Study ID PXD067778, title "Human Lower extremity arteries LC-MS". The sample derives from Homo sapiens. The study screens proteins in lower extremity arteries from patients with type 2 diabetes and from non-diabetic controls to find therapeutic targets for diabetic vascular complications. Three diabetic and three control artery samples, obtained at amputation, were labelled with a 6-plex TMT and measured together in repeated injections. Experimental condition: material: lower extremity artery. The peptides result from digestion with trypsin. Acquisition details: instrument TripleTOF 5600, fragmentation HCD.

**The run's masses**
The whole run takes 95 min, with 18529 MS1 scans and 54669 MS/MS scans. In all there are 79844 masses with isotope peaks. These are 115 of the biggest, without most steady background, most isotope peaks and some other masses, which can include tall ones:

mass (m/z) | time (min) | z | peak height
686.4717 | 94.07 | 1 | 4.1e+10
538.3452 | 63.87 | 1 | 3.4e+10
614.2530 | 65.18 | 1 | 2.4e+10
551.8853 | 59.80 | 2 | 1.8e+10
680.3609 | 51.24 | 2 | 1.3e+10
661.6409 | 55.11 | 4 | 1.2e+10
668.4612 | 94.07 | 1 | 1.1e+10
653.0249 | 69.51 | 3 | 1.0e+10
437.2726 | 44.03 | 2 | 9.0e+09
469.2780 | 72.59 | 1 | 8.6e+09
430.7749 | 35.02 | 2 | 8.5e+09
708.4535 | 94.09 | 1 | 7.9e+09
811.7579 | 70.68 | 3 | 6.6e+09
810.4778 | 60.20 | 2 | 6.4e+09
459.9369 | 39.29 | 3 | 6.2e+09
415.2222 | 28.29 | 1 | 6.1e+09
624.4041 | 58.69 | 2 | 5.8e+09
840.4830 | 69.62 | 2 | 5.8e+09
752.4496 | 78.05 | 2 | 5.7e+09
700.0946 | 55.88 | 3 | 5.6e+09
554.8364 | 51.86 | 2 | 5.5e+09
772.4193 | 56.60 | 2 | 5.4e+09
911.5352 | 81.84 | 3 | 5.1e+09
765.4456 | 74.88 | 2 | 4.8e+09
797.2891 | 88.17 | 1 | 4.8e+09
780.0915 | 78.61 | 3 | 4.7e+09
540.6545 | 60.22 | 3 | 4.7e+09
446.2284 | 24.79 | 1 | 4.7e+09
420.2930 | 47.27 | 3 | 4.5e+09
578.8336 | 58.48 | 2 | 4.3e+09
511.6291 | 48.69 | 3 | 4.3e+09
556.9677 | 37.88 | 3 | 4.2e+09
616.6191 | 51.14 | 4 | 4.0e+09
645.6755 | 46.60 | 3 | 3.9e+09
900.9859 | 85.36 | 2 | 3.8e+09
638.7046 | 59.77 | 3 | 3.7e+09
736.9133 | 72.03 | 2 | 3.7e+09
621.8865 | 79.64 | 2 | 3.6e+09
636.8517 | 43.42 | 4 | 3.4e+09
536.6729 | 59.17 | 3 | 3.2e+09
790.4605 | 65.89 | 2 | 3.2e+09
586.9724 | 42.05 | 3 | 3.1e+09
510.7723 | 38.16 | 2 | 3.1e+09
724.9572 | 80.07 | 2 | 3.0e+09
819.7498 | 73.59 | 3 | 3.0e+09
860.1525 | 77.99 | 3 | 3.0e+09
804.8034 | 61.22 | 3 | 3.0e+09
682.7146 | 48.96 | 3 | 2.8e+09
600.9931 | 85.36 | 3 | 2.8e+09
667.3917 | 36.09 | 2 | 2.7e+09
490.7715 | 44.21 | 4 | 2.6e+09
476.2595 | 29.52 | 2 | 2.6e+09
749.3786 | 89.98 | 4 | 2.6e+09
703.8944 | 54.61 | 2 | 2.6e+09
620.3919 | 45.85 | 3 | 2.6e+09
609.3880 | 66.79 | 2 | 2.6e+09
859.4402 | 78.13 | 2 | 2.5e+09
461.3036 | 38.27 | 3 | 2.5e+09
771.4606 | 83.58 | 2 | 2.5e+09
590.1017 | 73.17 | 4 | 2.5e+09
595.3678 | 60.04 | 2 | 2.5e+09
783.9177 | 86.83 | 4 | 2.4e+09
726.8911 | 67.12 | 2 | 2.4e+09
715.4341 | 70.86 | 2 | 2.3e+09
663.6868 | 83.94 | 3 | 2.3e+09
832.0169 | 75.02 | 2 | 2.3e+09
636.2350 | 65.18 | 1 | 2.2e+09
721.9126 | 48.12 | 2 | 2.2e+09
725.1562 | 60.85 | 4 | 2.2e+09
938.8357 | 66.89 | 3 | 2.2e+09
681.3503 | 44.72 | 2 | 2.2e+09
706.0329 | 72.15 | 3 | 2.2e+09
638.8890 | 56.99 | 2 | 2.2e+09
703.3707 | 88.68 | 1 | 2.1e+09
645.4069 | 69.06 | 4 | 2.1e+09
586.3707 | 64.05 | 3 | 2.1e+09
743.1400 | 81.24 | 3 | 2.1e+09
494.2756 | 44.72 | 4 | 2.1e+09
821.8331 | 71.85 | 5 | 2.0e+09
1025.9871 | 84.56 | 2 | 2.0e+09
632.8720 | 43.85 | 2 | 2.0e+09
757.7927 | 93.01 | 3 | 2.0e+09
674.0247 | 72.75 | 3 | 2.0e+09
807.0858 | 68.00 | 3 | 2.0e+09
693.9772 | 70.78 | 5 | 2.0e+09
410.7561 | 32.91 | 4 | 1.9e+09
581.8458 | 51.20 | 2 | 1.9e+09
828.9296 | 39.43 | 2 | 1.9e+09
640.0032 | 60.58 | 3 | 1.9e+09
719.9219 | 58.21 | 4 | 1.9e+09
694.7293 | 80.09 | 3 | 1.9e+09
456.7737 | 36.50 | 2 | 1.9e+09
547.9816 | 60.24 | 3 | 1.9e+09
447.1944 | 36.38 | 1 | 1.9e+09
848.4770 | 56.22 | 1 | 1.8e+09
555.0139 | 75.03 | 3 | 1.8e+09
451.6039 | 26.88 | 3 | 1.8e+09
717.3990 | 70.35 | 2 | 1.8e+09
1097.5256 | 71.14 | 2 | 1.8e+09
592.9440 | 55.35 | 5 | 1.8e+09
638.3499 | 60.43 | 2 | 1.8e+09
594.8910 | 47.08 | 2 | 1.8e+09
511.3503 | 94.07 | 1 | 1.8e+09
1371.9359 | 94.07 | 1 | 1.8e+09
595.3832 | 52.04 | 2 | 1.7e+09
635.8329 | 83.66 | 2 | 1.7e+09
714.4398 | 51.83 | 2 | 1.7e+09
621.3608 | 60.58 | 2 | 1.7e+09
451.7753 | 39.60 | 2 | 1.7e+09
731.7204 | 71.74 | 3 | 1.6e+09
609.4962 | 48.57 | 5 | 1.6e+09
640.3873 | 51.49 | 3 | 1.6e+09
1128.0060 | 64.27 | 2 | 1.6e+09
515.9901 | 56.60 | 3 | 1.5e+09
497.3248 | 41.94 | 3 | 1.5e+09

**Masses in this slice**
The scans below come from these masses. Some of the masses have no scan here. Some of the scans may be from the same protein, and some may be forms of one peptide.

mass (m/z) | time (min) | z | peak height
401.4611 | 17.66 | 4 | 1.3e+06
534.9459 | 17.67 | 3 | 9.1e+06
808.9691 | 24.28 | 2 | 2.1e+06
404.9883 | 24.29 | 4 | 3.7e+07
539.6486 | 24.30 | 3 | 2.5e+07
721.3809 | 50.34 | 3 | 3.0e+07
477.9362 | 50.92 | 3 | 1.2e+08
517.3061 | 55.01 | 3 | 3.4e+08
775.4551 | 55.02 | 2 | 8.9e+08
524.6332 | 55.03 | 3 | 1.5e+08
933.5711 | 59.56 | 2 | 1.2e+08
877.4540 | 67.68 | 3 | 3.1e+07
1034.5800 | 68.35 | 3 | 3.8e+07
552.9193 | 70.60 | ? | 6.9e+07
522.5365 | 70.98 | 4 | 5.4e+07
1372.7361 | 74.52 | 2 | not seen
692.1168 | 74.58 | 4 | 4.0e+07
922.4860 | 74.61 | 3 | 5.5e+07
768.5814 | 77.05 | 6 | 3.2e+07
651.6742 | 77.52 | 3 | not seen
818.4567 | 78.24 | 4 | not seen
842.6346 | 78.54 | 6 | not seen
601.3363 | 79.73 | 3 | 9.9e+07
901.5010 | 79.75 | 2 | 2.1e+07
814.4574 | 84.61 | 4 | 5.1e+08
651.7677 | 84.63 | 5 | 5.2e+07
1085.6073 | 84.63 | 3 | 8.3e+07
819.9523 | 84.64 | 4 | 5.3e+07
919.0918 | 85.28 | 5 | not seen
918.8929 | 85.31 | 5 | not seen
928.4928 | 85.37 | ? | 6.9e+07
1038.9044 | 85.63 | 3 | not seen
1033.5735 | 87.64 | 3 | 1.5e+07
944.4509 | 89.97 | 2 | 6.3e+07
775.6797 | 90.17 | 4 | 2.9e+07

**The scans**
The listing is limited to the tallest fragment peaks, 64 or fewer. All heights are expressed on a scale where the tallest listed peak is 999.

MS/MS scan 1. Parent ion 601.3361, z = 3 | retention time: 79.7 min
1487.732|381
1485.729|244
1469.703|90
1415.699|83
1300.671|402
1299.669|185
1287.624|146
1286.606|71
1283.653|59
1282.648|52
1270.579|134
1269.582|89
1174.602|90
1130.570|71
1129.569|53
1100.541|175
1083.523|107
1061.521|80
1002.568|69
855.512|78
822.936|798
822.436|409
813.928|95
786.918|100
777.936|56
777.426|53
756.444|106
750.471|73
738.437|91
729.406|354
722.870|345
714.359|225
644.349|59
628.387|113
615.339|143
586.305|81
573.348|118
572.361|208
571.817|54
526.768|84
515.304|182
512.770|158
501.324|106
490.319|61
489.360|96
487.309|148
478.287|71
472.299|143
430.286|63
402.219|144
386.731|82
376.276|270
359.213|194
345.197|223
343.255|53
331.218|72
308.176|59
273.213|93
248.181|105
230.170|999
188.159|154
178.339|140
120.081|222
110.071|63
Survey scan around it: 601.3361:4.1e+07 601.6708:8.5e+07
Peptide matches: {"[+229.1629]-DGIILC[+57.0215]EFINK[+229.1629] and a sodium ion in place of a proton (+21.982 Da), position not fixed by the fragments": "fairly confident"}
From: Calponin-1 (CNN1, P51911)
Matched peaks: y1 (376.276); y2 (490.319); y4 (750.471); y6 (1061.521); y7 (1174.602); y8++ (644.349); y10++ (729.406); b1 (345.197); b2 (402.219); b3 (515.304); b4 (628.387); a3 (487.309); imm(F) (120.081); tag ion (230.170)

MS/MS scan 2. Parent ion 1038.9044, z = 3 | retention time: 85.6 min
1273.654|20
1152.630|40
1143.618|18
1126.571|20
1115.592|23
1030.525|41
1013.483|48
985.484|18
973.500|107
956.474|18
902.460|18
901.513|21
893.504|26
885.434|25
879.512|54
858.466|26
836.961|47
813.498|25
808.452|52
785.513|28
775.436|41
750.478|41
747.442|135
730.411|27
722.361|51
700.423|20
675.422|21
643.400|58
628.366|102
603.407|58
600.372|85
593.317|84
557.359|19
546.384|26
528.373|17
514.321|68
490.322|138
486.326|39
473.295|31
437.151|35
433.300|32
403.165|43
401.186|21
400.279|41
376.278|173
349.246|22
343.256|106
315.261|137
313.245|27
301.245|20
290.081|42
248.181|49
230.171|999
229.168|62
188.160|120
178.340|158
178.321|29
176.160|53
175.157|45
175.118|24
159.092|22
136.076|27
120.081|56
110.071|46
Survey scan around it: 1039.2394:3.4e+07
Relative to scan 1, the neutral mass is about 1312.70 Da heavier. The peaks in common include scan 1's y1, y2 and y4.
Peptide matches: {"[+229.1629]-IGNNFM[+15.9949]DGLK[+229.1629]DGIILC[+57.0215]EFINK[+229.1629]": "confident"}
From: Calponin-1 (CNN1, P51911)
Matched peaks: y1 (376.278); y2 (490.322); y3 (603.407); y4 (750.478); y5 (879.512); y7 (1152.630); b1 (343.256); b2 (400.279); b3 (514.321); b4 (628.366); b5 (775.436); y2-NH3 (473.295); b7-CH4SO (973.500); b8-CH4SO (1030.525); a1 (315.261); a3 (486.326); a4 (600.372); a5 (747.442); int. LC[+57.0215]E (403.165); int. C[+57.0215]EF (437.151); int. GLK[+229.1629] (528.373); int. DGLK[+229.1629] (643.400); imm(F) (120.081); tag ion (230.171)

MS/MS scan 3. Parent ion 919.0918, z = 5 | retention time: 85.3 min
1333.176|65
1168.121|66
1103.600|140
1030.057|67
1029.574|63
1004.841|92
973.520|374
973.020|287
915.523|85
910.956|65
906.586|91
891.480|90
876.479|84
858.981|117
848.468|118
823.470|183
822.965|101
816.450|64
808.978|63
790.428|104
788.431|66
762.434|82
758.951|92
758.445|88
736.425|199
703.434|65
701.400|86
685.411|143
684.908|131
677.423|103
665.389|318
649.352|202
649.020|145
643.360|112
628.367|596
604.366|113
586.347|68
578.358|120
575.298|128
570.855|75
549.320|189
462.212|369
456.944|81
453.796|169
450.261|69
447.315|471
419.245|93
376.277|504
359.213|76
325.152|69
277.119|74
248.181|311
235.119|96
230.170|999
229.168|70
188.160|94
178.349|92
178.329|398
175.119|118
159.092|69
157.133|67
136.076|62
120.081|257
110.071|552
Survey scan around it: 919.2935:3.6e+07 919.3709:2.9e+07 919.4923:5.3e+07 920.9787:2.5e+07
Peptide matches: {"[+229.1629]-YGVK[+229.1629]PHDIFEAN[+0.9840]DLFENTNHTQVQSTLLALASMAK[+229.1629]": "tentative", "[+229.1629]-YGVK[+229.1629]PHDIFEANDLFENTNHTQVQSTLLALASMAK[+229.1629] selected as M+1": "doubtful", "[+229.1629]-YGVK[+229.1629]PHDIFEANDLFENTN[+0.9840]HTQVQSTLLALASMAK[+229.1629]": "doubtful", "[+229.1629]-YGVK[+229.1629]PHDIFEANDLFEN[+0.9840]TNHTQVQSTLLALASMAK[+229.1629]": "doubtful"}
From: Calponin-1 (CNN1, P51911), if the peptide is right
Matched peaks under the best match: y1 (376.277); y2 (447.315); y3 (578.358); y4 (665.389); y5 (736.425); y16+++ (643.360); b2 (450.261); b3 (549.320); b4 (906.586); b4++ (453.796); b6++ (570.855); b7++ (628.367); b7+++ (419.245); b8++ (684.908); b8+++ (456.944); b9++ (758.445); b10++ (822.965); b13++ (973.520); b13+++ (649.352); b14++ (1030.057); b15++ (1103.600); b16++ (1168.121); int. PH (235.119); int. FE (277.119); imm(H) (110.071); imm(F) (120.081); imm(Y) (136.076); tag ion (230.170); b8++ iso1 (685.411); b9++ iso1 (758.951); b10++ iso1 (823.470)

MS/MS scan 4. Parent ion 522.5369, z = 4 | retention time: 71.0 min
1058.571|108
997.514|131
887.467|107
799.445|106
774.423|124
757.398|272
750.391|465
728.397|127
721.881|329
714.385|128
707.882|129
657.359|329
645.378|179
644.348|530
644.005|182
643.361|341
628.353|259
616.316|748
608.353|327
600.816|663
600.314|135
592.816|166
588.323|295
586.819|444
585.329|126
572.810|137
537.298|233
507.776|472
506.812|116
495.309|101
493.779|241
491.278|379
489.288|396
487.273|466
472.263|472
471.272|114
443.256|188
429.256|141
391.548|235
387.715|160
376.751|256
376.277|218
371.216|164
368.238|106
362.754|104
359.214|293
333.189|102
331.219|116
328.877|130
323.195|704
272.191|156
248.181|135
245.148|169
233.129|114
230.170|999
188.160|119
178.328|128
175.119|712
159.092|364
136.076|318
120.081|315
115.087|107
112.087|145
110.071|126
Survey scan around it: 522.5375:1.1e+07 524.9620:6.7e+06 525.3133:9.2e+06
Peptide matches: {"[+229.1629]-EQELREWIEGVTGRR": "confident"}
From: Calponin-1 (CNN1, P51911)
Matched peaks: y1 (175.119); y2 (331.219); y4 (489.288); y4++ (245.148); y6 (645.378); y6++ (323.195); y7 (774.423); y7++ (387.715); y9++ (537.298); y12+++ (491.278); b1 (359.214); b2 (487.273); b3 (616.316); b5++ (443.256); b6++ (507.776); b7++ (600.816); b8++ (657.359); b9++ (721.881); b10++ (750.391); y3-NH3 (371.216); y4-NH3 (472.263); y6-NH3 (628.353); y7-NH3 (757.398); y10-H2O++ (592.816); b6-NH3 (997.514); a3 (588.323); imm(R-NH3) (112.087); imm(W) (159.092); tag ion (230.170)

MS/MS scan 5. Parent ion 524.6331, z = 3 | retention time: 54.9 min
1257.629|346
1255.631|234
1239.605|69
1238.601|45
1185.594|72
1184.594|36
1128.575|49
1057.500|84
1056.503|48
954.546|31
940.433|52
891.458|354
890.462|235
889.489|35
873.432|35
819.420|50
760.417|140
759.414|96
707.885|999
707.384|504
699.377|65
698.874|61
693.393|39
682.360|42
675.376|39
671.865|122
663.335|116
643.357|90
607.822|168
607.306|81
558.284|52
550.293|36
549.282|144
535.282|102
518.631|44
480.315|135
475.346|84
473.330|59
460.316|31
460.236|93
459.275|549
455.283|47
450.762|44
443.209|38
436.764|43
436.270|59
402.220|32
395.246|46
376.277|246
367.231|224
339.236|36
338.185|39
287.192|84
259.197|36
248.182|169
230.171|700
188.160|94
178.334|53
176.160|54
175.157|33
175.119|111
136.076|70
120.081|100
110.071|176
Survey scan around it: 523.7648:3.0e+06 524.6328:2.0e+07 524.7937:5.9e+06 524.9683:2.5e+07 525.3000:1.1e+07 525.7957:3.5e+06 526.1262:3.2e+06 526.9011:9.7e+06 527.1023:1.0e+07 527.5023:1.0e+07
Peptide matches: {"[+229.1629]-GPAYGLSAEVK[+229.1629] and a sodium ion in place of a proton (+21.982 Da), position not fixed by the fragments": "tentative"}
From: Calponin-1 (CNN1, P51911), if the peptide is right
Matched peaks: y1 (376.277); y2 (475.346); y7 (954.546); y10++ (643.357); b1 (287.192); b3 (455.283); a1 (259.197); precursor-H2O+++ (518.631); imm(Y) (136.076); tag ion (230.171)

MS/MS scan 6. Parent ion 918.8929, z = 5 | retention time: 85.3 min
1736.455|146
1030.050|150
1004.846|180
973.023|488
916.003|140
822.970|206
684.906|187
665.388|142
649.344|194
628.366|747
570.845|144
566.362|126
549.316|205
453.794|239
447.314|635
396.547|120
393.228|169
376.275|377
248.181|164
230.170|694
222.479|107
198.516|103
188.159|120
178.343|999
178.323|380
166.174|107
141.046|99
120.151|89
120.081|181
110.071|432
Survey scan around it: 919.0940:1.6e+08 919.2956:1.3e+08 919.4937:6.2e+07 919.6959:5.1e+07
Peptide matches: {"[+229.1629]-YGVK[+229.1629]PHDIFEANDLFENTNHTQVQSTLLALASMAK[+229.1629]": "fairly confident"}
From: Calponin-1 (CNN1, P51911)
Matched peaks: y1 (376.275); y2 (447.314); y4 (665.388); b1 (393.228); b3 (549.316); b4++ (453.794); b6++ (570.845); b7++ (628.366); b8++ (684.906); b10++ (822.970); b13++ (973.023); imm(H) (110.071); imm(F) (120.081); tag ion (230.170)

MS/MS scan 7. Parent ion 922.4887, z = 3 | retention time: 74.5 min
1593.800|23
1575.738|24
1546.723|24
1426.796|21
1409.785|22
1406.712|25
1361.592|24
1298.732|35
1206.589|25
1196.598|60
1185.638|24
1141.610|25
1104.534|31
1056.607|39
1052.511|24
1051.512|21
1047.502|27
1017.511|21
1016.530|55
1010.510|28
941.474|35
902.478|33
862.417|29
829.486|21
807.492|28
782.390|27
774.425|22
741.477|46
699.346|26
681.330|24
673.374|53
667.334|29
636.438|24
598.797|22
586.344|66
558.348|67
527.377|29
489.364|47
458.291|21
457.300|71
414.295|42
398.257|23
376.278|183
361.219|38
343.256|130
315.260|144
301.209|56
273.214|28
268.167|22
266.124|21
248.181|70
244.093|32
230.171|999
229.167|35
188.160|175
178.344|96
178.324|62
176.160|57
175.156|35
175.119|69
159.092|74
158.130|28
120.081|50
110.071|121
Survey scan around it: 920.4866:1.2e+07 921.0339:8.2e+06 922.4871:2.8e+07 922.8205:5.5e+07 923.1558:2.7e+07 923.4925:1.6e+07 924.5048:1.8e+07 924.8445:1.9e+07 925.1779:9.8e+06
Peptide matches: {"[+229.1629]-INESTQNWHQLENIGNFIK[+229.1629] with a sodium ion in place of a proton (+21.982 Da); the site is not settled": "fairly confident"}
From: Calponin-1 (CNN1, P51911)
Matched peaks: y1 (376.278); y2 (489.364); y3 (636.438); y5 (807.492); y8 (1185.638); y9 (1298.732); y10 (1426.796); b1 (343.256); b2 (457.300); b3 (586.344); b4 (673.374); b5 (774.425); b6 (902.478); b7 (1016.530); y10-NH3 (1409.785); b11-NH3++ (782.390); a1 (315.260); a3 (558.348); imm(H) (110.071); imm(F) (120.081); imm(W) (159.092); tag ion (230.171)

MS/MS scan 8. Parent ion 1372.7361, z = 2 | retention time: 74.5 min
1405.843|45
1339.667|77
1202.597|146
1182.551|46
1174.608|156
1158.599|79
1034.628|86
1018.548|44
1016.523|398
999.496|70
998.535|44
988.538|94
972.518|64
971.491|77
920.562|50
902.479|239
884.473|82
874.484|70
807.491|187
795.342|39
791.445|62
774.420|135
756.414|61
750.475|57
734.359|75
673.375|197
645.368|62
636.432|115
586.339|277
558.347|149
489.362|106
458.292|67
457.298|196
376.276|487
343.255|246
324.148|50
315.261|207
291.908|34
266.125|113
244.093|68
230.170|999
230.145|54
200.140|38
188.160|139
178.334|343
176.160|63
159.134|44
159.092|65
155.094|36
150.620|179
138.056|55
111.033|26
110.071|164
Peptide matches: {"[+229.1629]-INESTQNWHQLENIGNFIK[+229.1629] selected as M+1": "confident"}
From: Calponin-1 (CNN1, P51911)
Matched peaks: y1 (376.276); y2 (489.362); y3 (636.432); y4 (750.475); y5 (807.491); y6 (920.562); y7 (1034.628); b1 (343.255); b2 (457.298); b3 (586.339); b4 (673.375); b5 (774.420); b6 (902.479); b7 (1016.523); b8 (1202.597); b9 (1339.667); b10++ (734.359); b5-H2O (756.414); b6-H2O (884.473); b7-NH3 (999.496); a1 (315.261); a3 (558.347); a6 (874.484); a8 (1174.608); int. NE (244.093); int. HQ (266.125); int. WH (324.148); imm(H) (110.071); imm(W) (159.092); tag ion (230.170)

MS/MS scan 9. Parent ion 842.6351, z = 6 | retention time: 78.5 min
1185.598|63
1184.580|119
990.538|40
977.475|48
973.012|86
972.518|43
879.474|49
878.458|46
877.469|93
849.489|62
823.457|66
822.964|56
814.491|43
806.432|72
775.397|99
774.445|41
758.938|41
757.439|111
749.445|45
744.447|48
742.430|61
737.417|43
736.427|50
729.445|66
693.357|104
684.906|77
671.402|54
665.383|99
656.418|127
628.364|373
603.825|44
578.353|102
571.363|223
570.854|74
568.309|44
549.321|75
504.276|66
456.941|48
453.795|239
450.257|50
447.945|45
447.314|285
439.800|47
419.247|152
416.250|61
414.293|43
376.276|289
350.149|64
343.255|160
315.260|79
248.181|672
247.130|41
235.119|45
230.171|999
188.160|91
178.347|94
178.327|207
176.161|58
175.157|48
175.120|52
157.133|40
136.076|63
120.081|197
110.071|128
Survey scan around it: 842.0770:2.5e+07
Peptide matches: {"[+229.1629]-YGVK[+229.1629]PHDIFEANDLFENTNHTQVQSTLLALASMAK[+229.1629]TK[+229.1629] selected as M+2": "leaning"}
From: Calponin-1 (CNN1, P51911), if the peptide is right
Matched peaks: y1 (376.276); b2 (450.257); b3 (549.321); b4++ (453.795); b6++ (570.854); b7++ (628.364); b7+++ (419.247); b8++ (684.906); b8+++ (456.941); b10++ (822.964); b13++ (973.012); int. PHD (350.149); imm(H) (110.071); imm(F) (120.081); imm(Y) (136.076); tag ion (230.171)

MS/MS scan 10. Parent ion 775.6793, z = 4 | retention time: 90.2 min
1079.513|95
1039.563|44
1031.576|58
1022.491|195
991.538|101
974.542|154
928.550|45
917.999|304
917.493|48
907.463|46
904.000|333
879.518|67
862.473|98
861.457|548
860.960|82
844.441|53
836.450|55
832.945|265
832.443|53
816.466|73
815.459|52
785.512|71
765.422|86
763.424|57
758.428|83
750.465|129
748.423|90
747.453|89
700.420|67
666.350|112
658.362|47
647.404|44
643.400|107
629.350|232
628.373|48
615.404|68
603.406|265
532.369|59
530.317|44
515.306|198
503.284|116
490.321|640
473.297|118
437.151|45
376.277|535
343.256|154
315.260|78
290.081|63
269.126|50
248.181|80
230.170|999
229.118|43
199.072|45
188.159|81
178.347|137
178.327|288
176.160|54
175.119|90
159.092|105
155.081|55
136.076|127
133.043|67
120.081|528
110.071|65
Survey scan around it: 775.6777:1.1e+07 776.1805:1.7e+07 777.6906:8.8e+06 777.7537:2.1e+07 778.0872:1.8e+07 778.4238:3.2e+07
Compared with scan 2, this peptide measures about 15.00 Da lighter. Recurring here: that scan's b1, y1, y2, y3 and y5.
Peptide matches: {"[+229.1629]-IGN[+0.9840]NFMDGLK[+229.1629]DGIILC[+57.0215]EFINK[+229.1629]": "fairly confident"}
From: Calponin-1 (CNN1, P51911)
Matched peaks: y1 (376.277); y2 (490.321); y3 (603.406); y5 (879.518); y6 (1039.563); y18+++ (862.473); b1 (343.256); b3 (515.306); b4 (629.350); b6 (907.463); b7 (1022.491); b8 (1079.513); b11++ (832.945); b12++ (861.457); b13++ (917.999); b14++ (974.542); y2-NH3 (473.297); a1 (315.260); int. C[+57.0215]E (290.081); int. C[+57.0215]EF (437.151); int. K[+229.1629]DG (530.317); int. DGLK[+229.1629] (643.400); imm(F) (120.081); imm(C(cam)) (133.043); tag ion (230.170)

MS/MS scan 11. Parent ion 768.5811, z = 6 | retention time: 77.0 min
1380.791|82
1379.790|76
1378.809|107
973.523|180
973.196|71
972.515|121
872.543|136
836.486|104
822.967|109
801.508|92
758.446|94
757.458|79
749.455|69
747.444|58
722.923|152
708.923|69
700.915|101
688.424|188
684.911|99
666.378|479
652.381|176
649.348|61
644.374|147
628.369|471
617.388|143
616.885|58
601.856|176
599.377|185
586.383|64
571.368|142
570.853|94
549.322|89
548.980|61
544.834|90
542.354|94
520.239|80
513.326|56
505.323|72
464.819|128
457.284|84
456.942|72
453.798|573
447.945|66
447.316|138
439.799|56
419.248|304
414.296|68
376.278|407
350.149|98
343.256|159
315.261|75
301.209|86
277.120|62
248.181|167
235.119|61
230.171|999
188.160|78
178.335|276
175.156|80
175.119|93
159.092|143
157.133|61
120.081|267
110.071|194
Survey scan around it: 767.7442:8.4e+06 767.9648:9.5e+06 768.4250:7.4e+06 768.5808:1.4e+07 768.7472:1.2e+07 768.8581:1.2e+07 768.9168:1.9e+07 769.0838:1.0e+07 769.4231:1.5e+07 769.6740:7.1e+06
Relative to scan 6, the neutral mass is about 16.01 Da heavier. The peaks in common include that scan's b3, b4++, b6++, b7++, b8++, b10++, y1 and y2.
Peptide matches: {"[+229.1629]-YGVK[+229.1629]PHDIFEANDLFENTNHTQVQSTLLALASM[+15.9949]AK[+229.1629]": "fairly confident"}
From: Calponin-1 (CNN1, P51911)
Matched peaks: y1 (376.278); y2 (447.316); b3 (549.322); b4++ (453.798); b6++ (570.853); b7++ (628.369); b7+++ (419.248); b8++ (684.911); b8+++ (456.942); b9++ (758.446); b10++ (822.967); b10+++ (548.980); y4-CH4SO (617.388); y5-CH4SO (688.424); y6-CH4SO (801.508); y7-CH4SO (872.543); int. PHD (350.149); imm(H) (110.071); imm(F) (120.081); tag ion (230.171)

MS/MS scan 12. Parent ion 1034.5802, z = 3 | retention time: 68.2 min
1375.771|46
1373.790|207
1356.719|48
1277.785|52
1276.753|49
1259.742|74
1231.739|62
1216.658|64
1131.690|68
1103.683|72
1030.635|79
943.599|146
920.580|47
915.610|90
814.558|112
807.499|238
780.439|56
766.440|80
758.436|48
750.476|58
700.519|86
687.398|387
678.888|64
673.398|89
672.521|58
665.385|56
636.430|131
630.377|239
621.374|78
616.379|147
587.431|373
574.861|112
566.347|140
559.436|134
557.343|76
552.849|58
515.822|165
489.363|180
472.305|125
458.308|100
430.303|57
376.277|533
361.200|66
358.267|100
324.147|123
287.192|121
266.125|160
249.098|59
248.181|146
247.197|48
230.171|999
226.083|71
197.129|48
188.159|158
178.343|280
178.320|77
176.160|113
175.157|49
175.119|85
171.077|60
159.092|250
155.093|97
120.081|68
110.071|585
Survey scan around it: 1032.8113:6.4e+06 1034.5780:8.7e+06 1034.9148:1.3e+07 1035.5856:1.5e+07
Peptide matches: {"[+229.1629]-K[+229.1629]INESTQNWHQLENIGNFIK[+229.1629] selected as M+1": "confident"}
From: Calponin-1 (CNN1, P51911)
Matched peaks: y1 (376.277); y2 (489.363); y3 (636.430); y4 (750.476); y5 (807.499); y6 (920.580); y9 (1276.753); b1 (587.431); b2 (700.519); b3 (814.558); b4 (943.599); b4++ (472.305); b5 (1030.635); b5++ (515.822); b6 (1131.690); b6++ (566.347); b7 (1259.742); b7++ (630.377); b8 (1373.790); b8++ (687.398); b9++ (780.439); y1-H2O (358.267); b6-H2O++ (557.343); b7-H2O++ (621.374); b8-NH3++ (678.888); a1 (559.436); a2 (672.521); a4 (915.610); a6 (1103.683); int. HQ (266.125); int. WH (324.147); imm(H) (110.071); imm(F) (120.081); imm(W) (159.092); tag ion (230.171)

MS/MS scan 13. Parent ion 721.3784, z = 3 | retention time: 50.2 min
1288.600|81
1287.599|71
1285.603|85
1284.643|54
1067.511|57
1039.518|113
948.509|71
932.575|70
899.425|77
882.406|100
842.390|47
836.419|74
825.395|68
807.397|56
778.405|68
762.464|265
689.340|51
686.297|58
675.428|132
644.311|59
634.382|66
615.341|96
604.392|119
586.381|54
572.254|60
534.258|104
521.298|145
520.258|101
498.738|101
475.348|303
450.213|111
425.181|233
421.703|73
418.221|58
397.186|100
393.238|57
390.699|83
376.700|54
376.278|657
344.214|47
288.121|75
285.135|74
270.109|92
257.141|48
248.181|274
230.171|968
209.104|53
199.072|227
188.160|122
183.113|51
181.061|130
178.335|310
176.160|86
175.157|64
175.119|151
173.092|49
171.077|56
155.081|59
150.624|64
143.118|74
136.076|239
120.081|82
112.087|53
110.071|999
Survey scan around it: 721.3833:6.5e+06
Peptide matches: {"[+42.0106]-SSAHFNRGPAYGLSAEVK[+229.1629]": "confident"}
From: Calponin-1 (CNN1, P51911)
Matched peaks: y1 (376.278); y2 (475.348); y3 (604.392); y4 (675.428); y5 (762.464); y7 (932.575); b3 (288.121); b4 (425.181); b5 (572.254); b6 (686.297); b7 (842.390); b7++ (421.703); b8 (899.425); b8++ (450.213); b9++ (498.738); b10 (1067.511); b10++ (534.258); b12 (1287.599); y3-H2O (586.381); b2-H2O (199.072); b3-H2O (270.109); a4 (397.186); a10 (1039.518); int. GP (155.081); int. AH (209.104); int. HF-CO (257.141); int. HF (285.135); int. FNR (418.221); imm(H) (110.071); imm(R-NH3) (112.087); imm(F) (120.081); imm(Y) (136.076); tag ion (230.171); b12 iso1 (1288.600)

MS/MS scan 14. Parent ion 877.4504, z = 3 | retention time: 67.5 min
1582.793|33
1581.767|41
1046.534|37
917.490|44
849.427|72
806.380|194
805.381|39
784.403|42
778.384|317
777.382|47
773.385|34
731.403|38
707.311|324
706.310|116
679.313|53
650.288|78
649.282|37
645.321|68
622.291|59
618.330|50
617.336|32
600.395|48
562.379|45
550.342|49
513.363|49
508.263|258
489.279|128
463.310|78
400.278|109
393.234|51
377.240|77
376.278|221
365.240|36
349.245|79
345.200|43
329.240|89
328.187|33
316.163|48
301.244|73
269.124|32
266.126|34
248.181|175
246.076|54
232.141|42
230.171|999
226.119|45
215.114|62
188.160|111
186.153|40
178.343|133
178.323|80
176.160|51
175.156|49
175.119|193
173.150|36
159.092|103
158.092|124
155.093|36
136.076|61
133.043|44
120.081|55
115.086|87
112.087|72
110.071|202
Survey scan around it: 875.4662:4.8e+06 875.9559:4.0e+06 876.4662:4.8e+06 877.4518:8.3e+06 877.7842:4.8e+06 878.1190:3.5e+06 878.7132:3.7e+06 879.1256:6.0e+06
Peptide matches: {"[+229.1629]-YDHQREQELREWIEGVTGR": "confident"}
From: Calponin-1 (CNN1, P51911)
Matched peaks: y1 (175.119); y2 (232.141); y5 (489.279); y6 (618.330); y7 (731.403); y8 (917.490); y9 (1046.534); b1 (393.234); b2 (508.263); b3 (645.321); b4 (773.385); y1-NH3 (158.092); y2-NH3 (215.114); y3-NH3 (316.163); b10-NH3++ (784.403); a1 (365.240); a3 (617.336); imm(H) (110.071); imm(R-NH3) (112.087); imm(Y) (136.076); imm(W) (159.092); tag ion (230.171)

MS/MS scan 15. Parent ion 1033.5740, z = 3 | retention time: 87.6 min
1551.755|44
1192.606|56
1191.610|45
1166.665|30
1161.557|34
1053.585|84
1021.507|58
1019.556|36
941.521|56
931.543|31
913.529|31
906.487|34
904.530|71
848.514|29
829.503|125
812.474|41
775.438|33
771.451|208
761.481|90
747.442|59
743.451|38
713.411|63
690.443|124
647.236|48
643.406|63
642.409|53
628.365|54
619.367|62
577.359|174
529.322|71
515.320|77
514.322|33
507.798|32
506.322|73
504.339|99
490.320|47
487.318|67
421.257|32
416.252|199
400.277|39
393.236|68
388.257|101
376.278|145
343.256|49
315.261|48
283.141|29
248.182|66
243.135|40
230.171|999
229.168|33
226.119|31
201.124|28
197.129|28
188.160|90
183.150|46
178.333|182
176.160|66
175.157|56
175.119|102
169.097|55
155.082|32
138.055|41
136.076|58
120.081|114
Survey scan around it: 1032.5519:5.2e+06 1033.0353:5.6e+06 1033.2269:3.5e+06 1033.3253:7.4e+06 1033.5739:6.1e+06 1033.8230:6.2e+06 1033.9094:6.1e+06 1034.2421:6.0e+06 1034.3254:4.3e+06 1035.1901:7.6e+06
Against scan 10, the neutral mass is about 0.99 Da lighter. The peaks in common include scan 10's b1, y1 and y2. Shifted by that mass: scan 10's b3 to 514.322, b4 to 628.365, b6 to 906.487, b7 to 1021.507.
Peptide matches: {"[+229.1629]-IGNNFMDGLK[+229.1629]DGIILC[+57.0215]EFINK[+229.1629]": "fairly confident"}
From: Calponin-1 (CNN1, P51911)
Matched peaks: y1 (376.278); y2 (490.320); b1 (343.256); b2 (400.277); b3 (514.322); b4 (628.365); b5 (775.438); b6 (906.487); b7 (1021.507); b9 (1191.610); a1 (315.261); a5 (747.442); imm(F) (120.081); tag ion (230.171); b9 iso1 (1192.606)

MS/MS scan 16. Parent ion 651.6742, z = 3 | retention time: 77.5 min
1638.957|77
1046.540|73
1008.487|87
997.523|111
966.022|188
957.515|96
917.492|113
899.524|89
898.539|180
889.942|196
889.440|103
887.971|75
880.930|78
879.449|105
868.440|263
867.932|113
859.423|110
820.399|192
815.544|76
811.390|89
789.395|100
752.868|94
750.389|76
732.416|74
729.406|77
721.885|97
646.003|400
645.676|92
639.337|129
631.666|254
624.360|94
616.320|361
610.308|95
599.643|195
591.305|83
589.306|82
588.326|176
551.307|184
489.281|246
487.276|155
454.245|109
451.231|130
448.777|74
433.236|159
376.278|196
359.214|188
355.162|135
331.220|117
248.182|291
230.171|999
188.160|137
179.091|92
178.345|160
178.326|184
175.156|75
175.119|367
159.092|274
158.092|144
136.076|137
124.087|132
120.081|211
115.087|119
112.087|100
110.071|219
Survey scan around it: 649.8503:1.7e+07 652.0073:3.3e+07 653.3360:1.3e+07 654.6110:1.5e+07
Peptide matches: no confident match

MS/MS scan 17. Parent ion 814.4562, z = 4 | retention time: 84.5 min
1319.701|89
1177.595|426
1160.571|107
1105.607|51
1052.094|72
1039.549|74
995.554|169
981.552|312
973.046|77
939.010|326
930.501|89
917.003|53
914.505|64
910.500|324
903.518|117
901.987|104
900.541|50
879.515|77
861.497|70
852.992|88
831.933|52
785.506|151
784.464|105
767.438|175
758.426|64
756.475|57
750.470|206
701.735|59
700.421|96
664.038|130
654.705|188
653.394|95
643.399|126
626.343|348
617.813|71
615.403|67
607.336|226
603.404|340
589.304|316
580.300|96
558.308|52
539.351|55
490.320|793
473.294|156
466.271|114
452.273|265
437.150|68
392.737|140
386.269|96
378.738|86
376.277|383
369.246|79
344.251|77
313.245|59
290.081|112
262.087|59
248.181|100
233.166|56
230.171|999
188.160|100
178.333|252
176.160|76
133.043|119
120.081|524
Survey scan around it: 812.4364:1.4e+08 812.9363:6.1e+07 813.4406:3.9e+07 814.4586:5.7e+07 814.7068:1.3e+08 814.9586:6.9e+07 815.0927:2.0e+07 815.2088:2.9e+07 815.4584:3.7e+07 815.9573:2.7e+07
Against scan 15, the neutral mass is about 156.10 Da heavier. Shared peaks include scan 15's y1 and y2. Shifted by that mass: that scan's b4 to 784.464 (b5 here), b7 to 1177.595 (b8 here).
Peptide matches: {"[+229.1629]-RIGNNFMDGLK[+229.1629]DGIILC[+57.0215]EFINK[+229.1629]": "confident"}
From: Calponin-1 (CNN1, P51911)
Matched peaks: y1 (376.277); y2 (490.320); y3 (603.404); y4 (750.470); y5 (879.515); y6 (1039.549); b1 (386.269); b5 (784.464); b5++ (392.737); b6++ (466.271); b8 (1177.595); b8++ (589.304); b9++ (617.813); b11++ (852.992); b12++ (910.500); b12+++ (607.336); b13++ (939.010); b13+++ (626.343); b14++ (995.554); b14+++ (664.038); b15++ (1052.094); b15+++ (701.735); y2-NH3 (473.294); b3-NH3 (539.351); b4-NH3 (653.394); b5-NH3 (767.438); b6-NH3 (914.505); b8-NH3 (1160.571); b8-H2O++ (580.300); b12-NH3++ (901.987); b13-NH3++ (930.501); a5 (756.475); int. C[+57.0215]E-CO (262.087); int. C[+57.0215]E (290.081); int. C[+57.0215]EF (437.150); int. DGLK[+229.1629] (643.399); imm(F) (120.081); imm(C(cam)) (133.043); tag ion (230.171)

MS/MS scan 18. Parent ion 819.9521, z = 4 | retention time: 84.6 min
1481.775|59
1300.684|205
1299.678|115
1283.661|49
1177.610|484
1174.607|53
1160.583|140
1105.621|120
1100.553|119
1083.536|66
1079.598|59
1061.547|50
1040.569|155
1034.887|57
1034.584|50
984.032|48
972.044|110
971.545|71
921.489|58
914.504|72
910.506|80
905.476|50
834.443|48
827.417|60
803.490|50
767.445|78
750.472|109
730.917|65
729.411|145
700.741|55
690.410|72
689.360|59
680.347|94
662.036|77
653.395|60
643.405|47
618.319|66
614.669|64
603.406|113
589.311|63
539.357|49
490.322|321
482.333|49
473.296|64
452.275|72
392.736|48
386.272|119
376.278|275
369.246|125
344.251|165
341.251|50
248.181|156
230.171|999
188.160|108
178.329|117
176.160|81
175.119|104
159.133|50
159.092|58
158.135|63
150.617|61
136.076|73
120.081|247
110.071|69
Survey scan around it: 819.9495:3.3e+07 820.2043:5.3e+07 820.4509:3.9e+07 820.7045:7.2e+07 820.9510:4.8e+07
Peptide matches: {"[+229.1629]-RIGNNFMDGLK[+229.1629]DGIILC[+57.0215]EFINK[+229.1629] with a sodium ion in place of a proton (+21.982 Da); the site is not settled": "tentative"}
From: Calponin-1 (CNN1, P51911), if the peptide is right
Matched peaks: y1 (376.278); y2 (490.322); y3 (603.406); y4 (750.472); y6 (1061.547); y7 (1174.607); y10++ (729.411); y14+++ (700.741); b1 (386.272); b5++ (392.736); b8 (1177.610); b8++ (589.311); b12++ (910.506); y2-NH3 (473.296); b2-NH3 (482.333); b3-NH3 (539.357); b4-NH3 (653.395); b5-NH3 (767.445); b6-NH3 (914.504); b8-NH3 (1160.583); int. DGLK[+229.1629] (643.405); imm(F) (120.081); tag ion (230.171)

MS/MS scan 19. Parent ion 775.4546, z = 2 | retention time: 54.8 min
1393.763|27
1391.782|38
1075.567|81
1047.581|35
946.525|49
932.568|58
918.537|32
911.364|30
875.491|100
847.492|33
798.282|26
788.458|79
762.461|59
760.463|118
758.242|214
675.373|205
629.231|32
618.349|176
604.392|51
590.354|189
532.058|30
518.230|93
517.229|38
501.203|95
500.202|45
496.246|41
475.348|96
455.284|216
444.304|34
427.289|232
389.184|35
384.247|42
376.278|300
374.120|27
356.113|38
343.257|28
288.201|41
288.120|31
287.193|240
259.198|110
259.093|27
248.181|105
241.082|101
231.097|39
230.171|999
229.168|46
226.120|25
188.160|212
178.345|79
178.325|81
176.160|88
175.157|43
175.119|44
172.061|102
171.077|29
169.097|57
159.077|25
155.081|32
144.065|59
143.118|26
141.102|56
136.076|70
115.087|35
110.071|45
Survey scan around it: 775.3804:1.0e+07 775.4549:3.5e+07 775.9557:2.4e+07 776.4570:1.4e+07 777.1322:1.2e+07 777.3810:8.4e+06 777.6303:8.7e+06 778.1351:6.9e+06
Relative to scan 13, the neutral mass is about 612.22 Da lighter. The peaks in common include scan 13's y1, y2, y3, y5 and y7. Shifted by that mass: that scan's b10 to 455.284 (b3 here), b12 to 675.373 (b5 here).
Peptide matches: {"[+229.1629]-GPAYGLSAEVK[+229.1629]": "confident"}
From: Calponin-1 (CNN1, P51911)
Matched peaks: y1 (376.278); y2 (475.348); y3 (604.392); y5 (762.461); y7 (932.568); b1 (287.193); b2 (384.247); b3 (455.284); b4 (618.349); b5 (675.373); b6 (788.458); b7 (875.491); b8 (946.525); b9 (1075.567); a1 (259.198); a3 (427.289); a4 (590.354); a6 (760.463); a7 (847.492); a8 (918.537); a9 (1047.581); int. SAE (288.120); int. PAYG (389.184); imm(Y) (136.076); tag ion (230.171)

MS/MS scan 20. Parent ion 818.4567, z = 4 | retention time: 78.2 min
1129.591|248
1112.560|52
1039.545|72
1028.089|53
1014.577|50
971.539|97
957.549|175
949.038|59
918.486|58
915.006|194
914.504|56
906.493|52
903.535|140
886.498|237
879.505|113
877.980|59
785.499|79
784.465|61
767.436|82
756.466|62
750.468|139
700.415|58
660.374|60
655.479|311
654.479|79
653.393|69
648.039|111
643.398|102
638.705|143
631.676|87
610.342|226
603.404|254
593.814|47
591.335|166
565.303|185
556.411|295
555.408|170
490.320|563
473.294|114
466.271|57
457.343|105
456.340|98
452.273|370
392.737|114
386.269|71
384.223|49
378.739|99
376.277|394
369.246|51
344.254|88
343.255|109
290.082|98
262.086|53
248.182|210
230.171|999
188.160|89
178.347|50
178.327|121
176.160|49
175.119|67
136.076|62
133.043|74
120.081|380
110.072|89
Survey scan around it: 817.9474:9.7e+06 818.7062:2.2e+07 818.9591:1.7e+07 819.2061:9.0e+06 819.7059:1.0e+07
Against scan 17, this peptide measures about 16.00 Da heavier. Shared peaks include scan 17's b5++, b6++, y1, y2, y3, y4, y5 and y6. Shifted by that mass, divided by the ion's charge: that scan's b12++ to 918.486, b13+++ to 631.676.
Peptide matches: {"[+229.1629]-RIGNNFM[+15.9949]DGLK[+229.1629]DGIILC[+57.0215]EFINK[+229.1629]": "confident"}
From: Calponin-1 (CNN1, P51911)
Matched peaks: y1 (376.277); y2 (490.320); y3 (603.404); y4 (750.468); y5 (879.505); y6 (1039.545); b1 (386.269); b5 (784.465); b5++ (392.737); b6++ (466.271); b12++ (918.486); b13+++ (631.676); y2-NH3 (473.294); b4-NH3 (653.393); b5-NH3 (767.436); b5-NH3++ (384.223); b6-NH3 (914.504); b7-CH4SO (1014.577); b8-CH4SO (1129.591); a5 (756.466); int. DGLK[+229.1629] (643.398); imm(F) (120.081); imm(C(cam)) (133.043); tag ion (230.171)

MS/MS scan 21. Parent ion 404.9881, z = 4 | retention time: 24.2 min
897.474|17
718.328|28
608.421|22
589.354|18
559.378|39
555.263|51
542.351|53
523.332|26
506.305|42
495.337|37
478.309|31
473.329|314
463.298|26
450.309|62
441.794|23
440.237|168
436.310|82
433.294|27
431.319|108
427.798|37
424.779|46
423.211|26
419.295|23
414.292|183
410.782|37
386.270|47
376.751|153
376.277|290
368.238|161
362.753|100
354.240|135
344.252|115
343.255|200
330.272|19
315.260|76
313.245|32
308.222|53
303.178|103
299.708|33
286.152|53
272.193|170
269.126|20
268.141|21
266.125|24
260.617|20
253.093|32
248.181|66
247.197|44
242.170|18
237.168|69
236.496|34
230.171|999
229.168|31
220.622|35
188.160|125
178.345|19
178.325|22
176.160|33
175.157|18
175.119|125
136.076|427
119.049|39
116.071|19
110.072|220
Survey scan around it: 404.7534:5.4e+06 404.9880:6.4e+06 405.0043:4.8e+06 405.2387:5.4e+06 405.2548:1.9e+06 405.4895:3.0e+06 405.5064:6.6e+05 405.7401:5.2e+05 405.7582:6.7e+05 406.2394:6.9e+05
Peptide matches: {"[+229.1629]-LAQK[+229.1629]YDHQR": "confident"}
From: Calponin-1 (CNN1, P51911)
Matched peaks: y1 (175.119); y2 (303.178); y3 (440.237); y3++ (220.622); y4 (555.263); y5 (718.328); b1 (343.255); b2 (414.292); b3 (542.351); b4++ (450.309); b6++ (589.354); y2-NH3 (286.152); y3-NH3 (423.211); b4-NH3++ (441.794); b5-NH3++ (523.332); a1 (315.260); imm(H) (110.072); imm(Y) (136.076); tag ion (230.171)

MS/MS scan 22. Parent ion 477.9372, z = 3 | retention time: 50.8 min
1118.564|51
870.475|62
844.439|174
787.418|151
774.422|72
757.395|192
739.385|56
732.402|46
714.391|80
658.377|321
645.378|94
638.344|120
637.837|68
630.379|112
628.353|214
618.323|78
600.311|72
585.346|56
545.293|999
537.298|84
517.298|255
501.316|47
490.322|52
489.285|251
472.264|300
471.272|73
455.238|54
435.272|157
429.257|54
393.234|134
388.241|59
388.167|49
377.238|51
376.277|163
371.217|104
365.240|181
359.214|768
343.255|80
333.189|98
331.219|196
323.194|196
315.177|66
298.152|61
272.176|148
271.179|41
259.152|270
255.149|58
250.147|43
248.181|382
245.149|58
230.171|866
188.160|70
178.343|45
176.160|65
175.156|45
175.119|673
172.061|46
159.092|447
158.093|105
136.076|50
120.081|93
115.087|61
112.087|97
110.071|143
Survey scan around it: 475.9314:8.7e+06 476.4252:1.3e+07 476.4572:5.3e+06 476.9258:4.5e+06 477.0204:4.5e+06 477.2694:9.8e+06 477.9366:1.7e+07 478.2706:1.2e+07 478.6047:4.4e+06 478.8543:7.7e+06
Compared with scan 4, this peptide measures about 655.33 Da lighter. Recurring here: scan 4's y1, y2, y4, y4++, y6, y6++, y7 and y9++.
Peptide matches: {"[+229.1629]-EWIEGVTGRR": "confident"}
From: Calponin-1 (CNN1, P51911)
Matched peaks: y1 (175.119); y2 (331.219); y3 (388.241); y4 (489.285); y4++ (245.149); y6 (645.378); y6++ (323.194); y7 (774.422); y9++ (537.298); b1 (359.214); b2 (545.293); b3 (658.377); b4 (787.418); b5 (844.439); y1-NH3 (158.093); y3-NH3 (371.217); y4-H2O (471.272); y6-NH3 (628.353); y7-NH3 (757.395); y8-NH3 (870.475); a2 (517.298); a3 (630.379); precursor-NH3+++ (472.264); int. TGR (315.177); imm(R-NH3) (112.087); imm(W) (159.092); tag ion (230.171)

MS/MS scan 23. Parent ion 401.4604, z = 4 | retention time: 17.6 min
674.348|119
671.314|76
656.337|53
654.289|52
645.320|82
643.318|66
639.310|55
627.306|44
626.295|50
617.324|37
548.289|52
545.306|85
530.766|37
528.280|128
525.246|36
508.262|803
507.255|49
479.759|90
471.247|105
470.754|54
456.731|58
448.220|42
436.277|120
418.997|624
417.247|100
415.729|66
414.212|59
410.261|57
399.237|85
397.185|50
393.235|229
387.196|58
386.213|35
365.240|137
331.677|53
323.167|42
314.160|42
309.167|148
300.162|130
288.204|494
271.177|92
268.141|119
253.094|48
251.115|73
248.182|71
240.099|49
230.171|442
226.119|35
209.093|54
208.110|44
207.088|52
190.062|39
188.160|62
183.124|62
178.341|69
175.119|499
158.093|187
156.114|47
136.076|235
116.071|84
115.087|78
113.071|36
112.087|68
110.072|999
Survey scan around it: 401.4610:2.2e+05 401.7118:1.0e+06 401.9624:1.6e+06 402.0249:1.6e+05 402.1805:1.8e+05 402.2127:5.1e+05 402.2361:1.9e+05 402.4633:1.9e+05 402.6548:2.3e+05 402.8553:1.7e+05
Relative to scan 14, this peptide measures about 1027.52 Da lighter. Recurring here: that scan's b1, b2, b3 and y1.
Peptide matches: {"[+229.1629]-YDHQREQELR": "confident"}
From: Calponin-1 (CNN1, P51911)
Matched peaks: y1 (175.119); y2 (288.204); y3 (417.247); y4 (545.306); y5 (674.348); y6++ (415.729); y7++ (479.759); y8++ (548.289); b1 (393.235); b2 (508.262); b3 (645.320); b3++ (323.167); b4++ (387.196); y1-NH3 (158.093); y2-NH3 (271.177); y3-H2O (399.237); y4-NH3 (528.280); y5-H2O (656.337); y7-H2O++ (470.754); y7-NH3++ (471.247); b3-H2O (627.306); b3-H2O++ (314.160); b5-NH3++ (456.731); a1 (365.240); a3 (617.324); int. DH (253.094); int. QRE (414.212); imm(H) (110.072); imm(R-NH3) (112.087); imm(Y) (136.076); tag ion (230.171)

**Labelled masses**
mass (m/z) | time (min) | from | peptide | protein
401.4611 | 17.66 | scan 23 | [+229.1629]-YDHQREQELR | CNN1
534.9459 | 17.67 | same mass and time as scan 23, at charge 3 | [+229.1629]-YDHQREQELR | CNN1
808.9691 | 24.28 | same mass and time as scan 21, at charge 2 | [+229.1629]-LAQK[+229.1629]YDHQR | CNN1
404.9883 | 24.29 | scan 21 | [+229.1629]-LAQK[+229.1629]YDHQR | CNN1
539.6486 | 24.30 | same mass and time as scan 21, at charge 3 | [+229.1629]-LAQK[+229.1629]YDHQR | CNN1
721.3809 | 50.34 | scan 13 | [+42.0106]-SSAHFNRGPAYGLSAEVK[+229.1629] | CNN1
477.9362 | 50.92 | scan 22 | [+229.1629]-EWIEGVTGRR | CNN1
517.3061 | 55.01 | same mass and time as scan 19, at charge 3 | [+229.1629]-GPAYGLSAEVK[+229.1629] | CNN1
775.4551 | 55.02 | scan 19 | [+229.1629]-GPAYGLSAEVK[+229.1629] | CNN1
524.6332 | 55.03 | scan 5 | [+229.1629]-GPAYGLSAEVK[+229.1629] plus a sodium ion in place of a proton (+21.982 Da), site not determined (only a guess) | CNN1, if the peptide is right
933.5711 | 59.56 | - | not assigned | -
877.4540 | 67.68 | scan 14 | [+229.1629]-YDHQREQELREWIEGVTGR | CNN1
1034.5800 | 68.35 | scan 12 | [+229.1629]-K[+229.1629]INESTQNWHQLENIGNFIK[+229.1629] selected as M+1 | CNN1
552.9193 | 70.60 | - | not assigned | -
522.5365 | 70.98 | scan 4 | [+229.1629]-EQELREWIEGVTGRR | CNN1
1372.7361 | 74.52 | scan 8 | [+229.1629]-INESTQNWHQLENIGNFIK[+229.1629] selected as M+1 | CNN1
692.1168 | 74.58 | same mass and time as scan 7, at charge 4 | [+229.1629]-INESTQNWHQLENIGNFIK[+229.1629] with a sodium ion in place of a proton (+21.982 Da) (unlocalised) | CNN1
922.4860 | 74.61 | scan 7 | [+229.1629]-INESTQNWHQLENIGNFIK[+229.1629], carrying a sodium ion in place of a proton (+21.982 Da) at an undetermined site | CNN1
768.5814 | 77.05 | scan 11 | [+229.1629]-YGVK[+229.1629]PHDIFEANDLFENTNHTQVQSTLLALASM[+15.9949]AK[+229.1629] | CNN1
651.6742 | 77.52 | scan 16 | not assigned | -
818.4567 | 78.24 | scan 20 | [+229.1629]-RIGNNFM[+15.9949]DGLK[+229.1629]DGIILC[+57.0215]EFINK[+229.1629] | CNN1
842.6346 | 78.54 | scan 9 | [+229.1629]-YGVK[+229.1629]PHDIFEANDLFENTNHTQVQSTLLALASMAK[+229.1629]TK[+229.1629] selected as M+2 (uncertain) | CNN1, if the peptide is right
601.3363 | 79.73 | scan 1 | [+229.1629]-DGIILC[+57.0215]EFINK[+229.1629] plus a sodium ion in place of a proton (+21.982 Da), site not determined | CNN1
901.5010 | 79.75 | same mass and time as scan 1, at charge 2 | [+229.1629]-DGIILC[+57.0215]EFINK[+229.1629] + a sodium ion in place of a proton (+21.982 Da) (site open) | CNN1
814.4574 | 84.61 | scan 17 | [+229.1629]-RIGNNFMDGLK[+229.1629]DGIILC[+57.0215]EFINK[+229.1629] | CNN1
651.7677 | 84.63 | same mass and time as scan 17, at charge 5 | [+229.1629]-RIGNNFMDGLK[+229.1629]DGIILC[+57.0215]EFINK[+229.1629] | CNN1
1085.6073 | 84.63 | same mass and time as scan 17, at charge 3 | [+229.1629]-RIGNNFMDGLK[+229.1629]DGIILC[+57.0215]EFINK[+229.1629] | CNN1
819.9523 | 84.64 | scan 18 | [+229.1629]-RIGNNFMDGLK[+229.1629]DGIILC[+57.0215]EFINK[+229.1629] plus a sodium ion in place of a proton (+21.982 Da), site not determined (only a guess) | CNN1, if the peptide is right
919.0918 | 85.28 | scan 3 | [+229.1629]-YGVK[+229.1629]PHDIFEAN[+0.9840]DLFENTNHTQVQSTLLALASMAK[+229.1629] (uncertain) | CNN1, if the peptide is right
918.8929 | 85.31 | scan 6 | [+229.1629]-YGVK[+229.1629]PHDIFEANDLFENTNHTQVQSTLLALASMAK[+229.1629] | CNN1
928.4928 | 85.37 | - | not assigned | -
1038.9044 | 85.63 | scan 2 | [+229.1629]-IGNNFM[+15.9949]DGLK[+229.1629]DGIILC[+57.0215]EFINK[+229.1629] | CNN1
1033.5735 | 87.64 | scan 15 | [+229.1629]-IGNNFMDGLK[+229.1629]DGIILC[+57.0215]EFINK[+229.1629] | CNN1
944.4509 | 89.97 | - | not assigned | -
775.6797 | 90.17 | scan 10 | [+229.1629]-IGN[+0.9840]NFMDGLK[+229.1629]DGIILC[+57.0215]EFINK[+229.1629] | CNN1

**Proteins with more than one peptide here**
- Scans 1, 2, 4, 6, 7, 8, 10, 11, 12, 13, 14, 15, 17, 19, 20, 21, 22 and 23: 13 peptides of Calponin-1 (CNN1, P51911). These scans cover residues 2-19, 22-66, 74-93 and 98-132 of its 297 residues. Scans 3, 5, 9 and 18 may belong here too.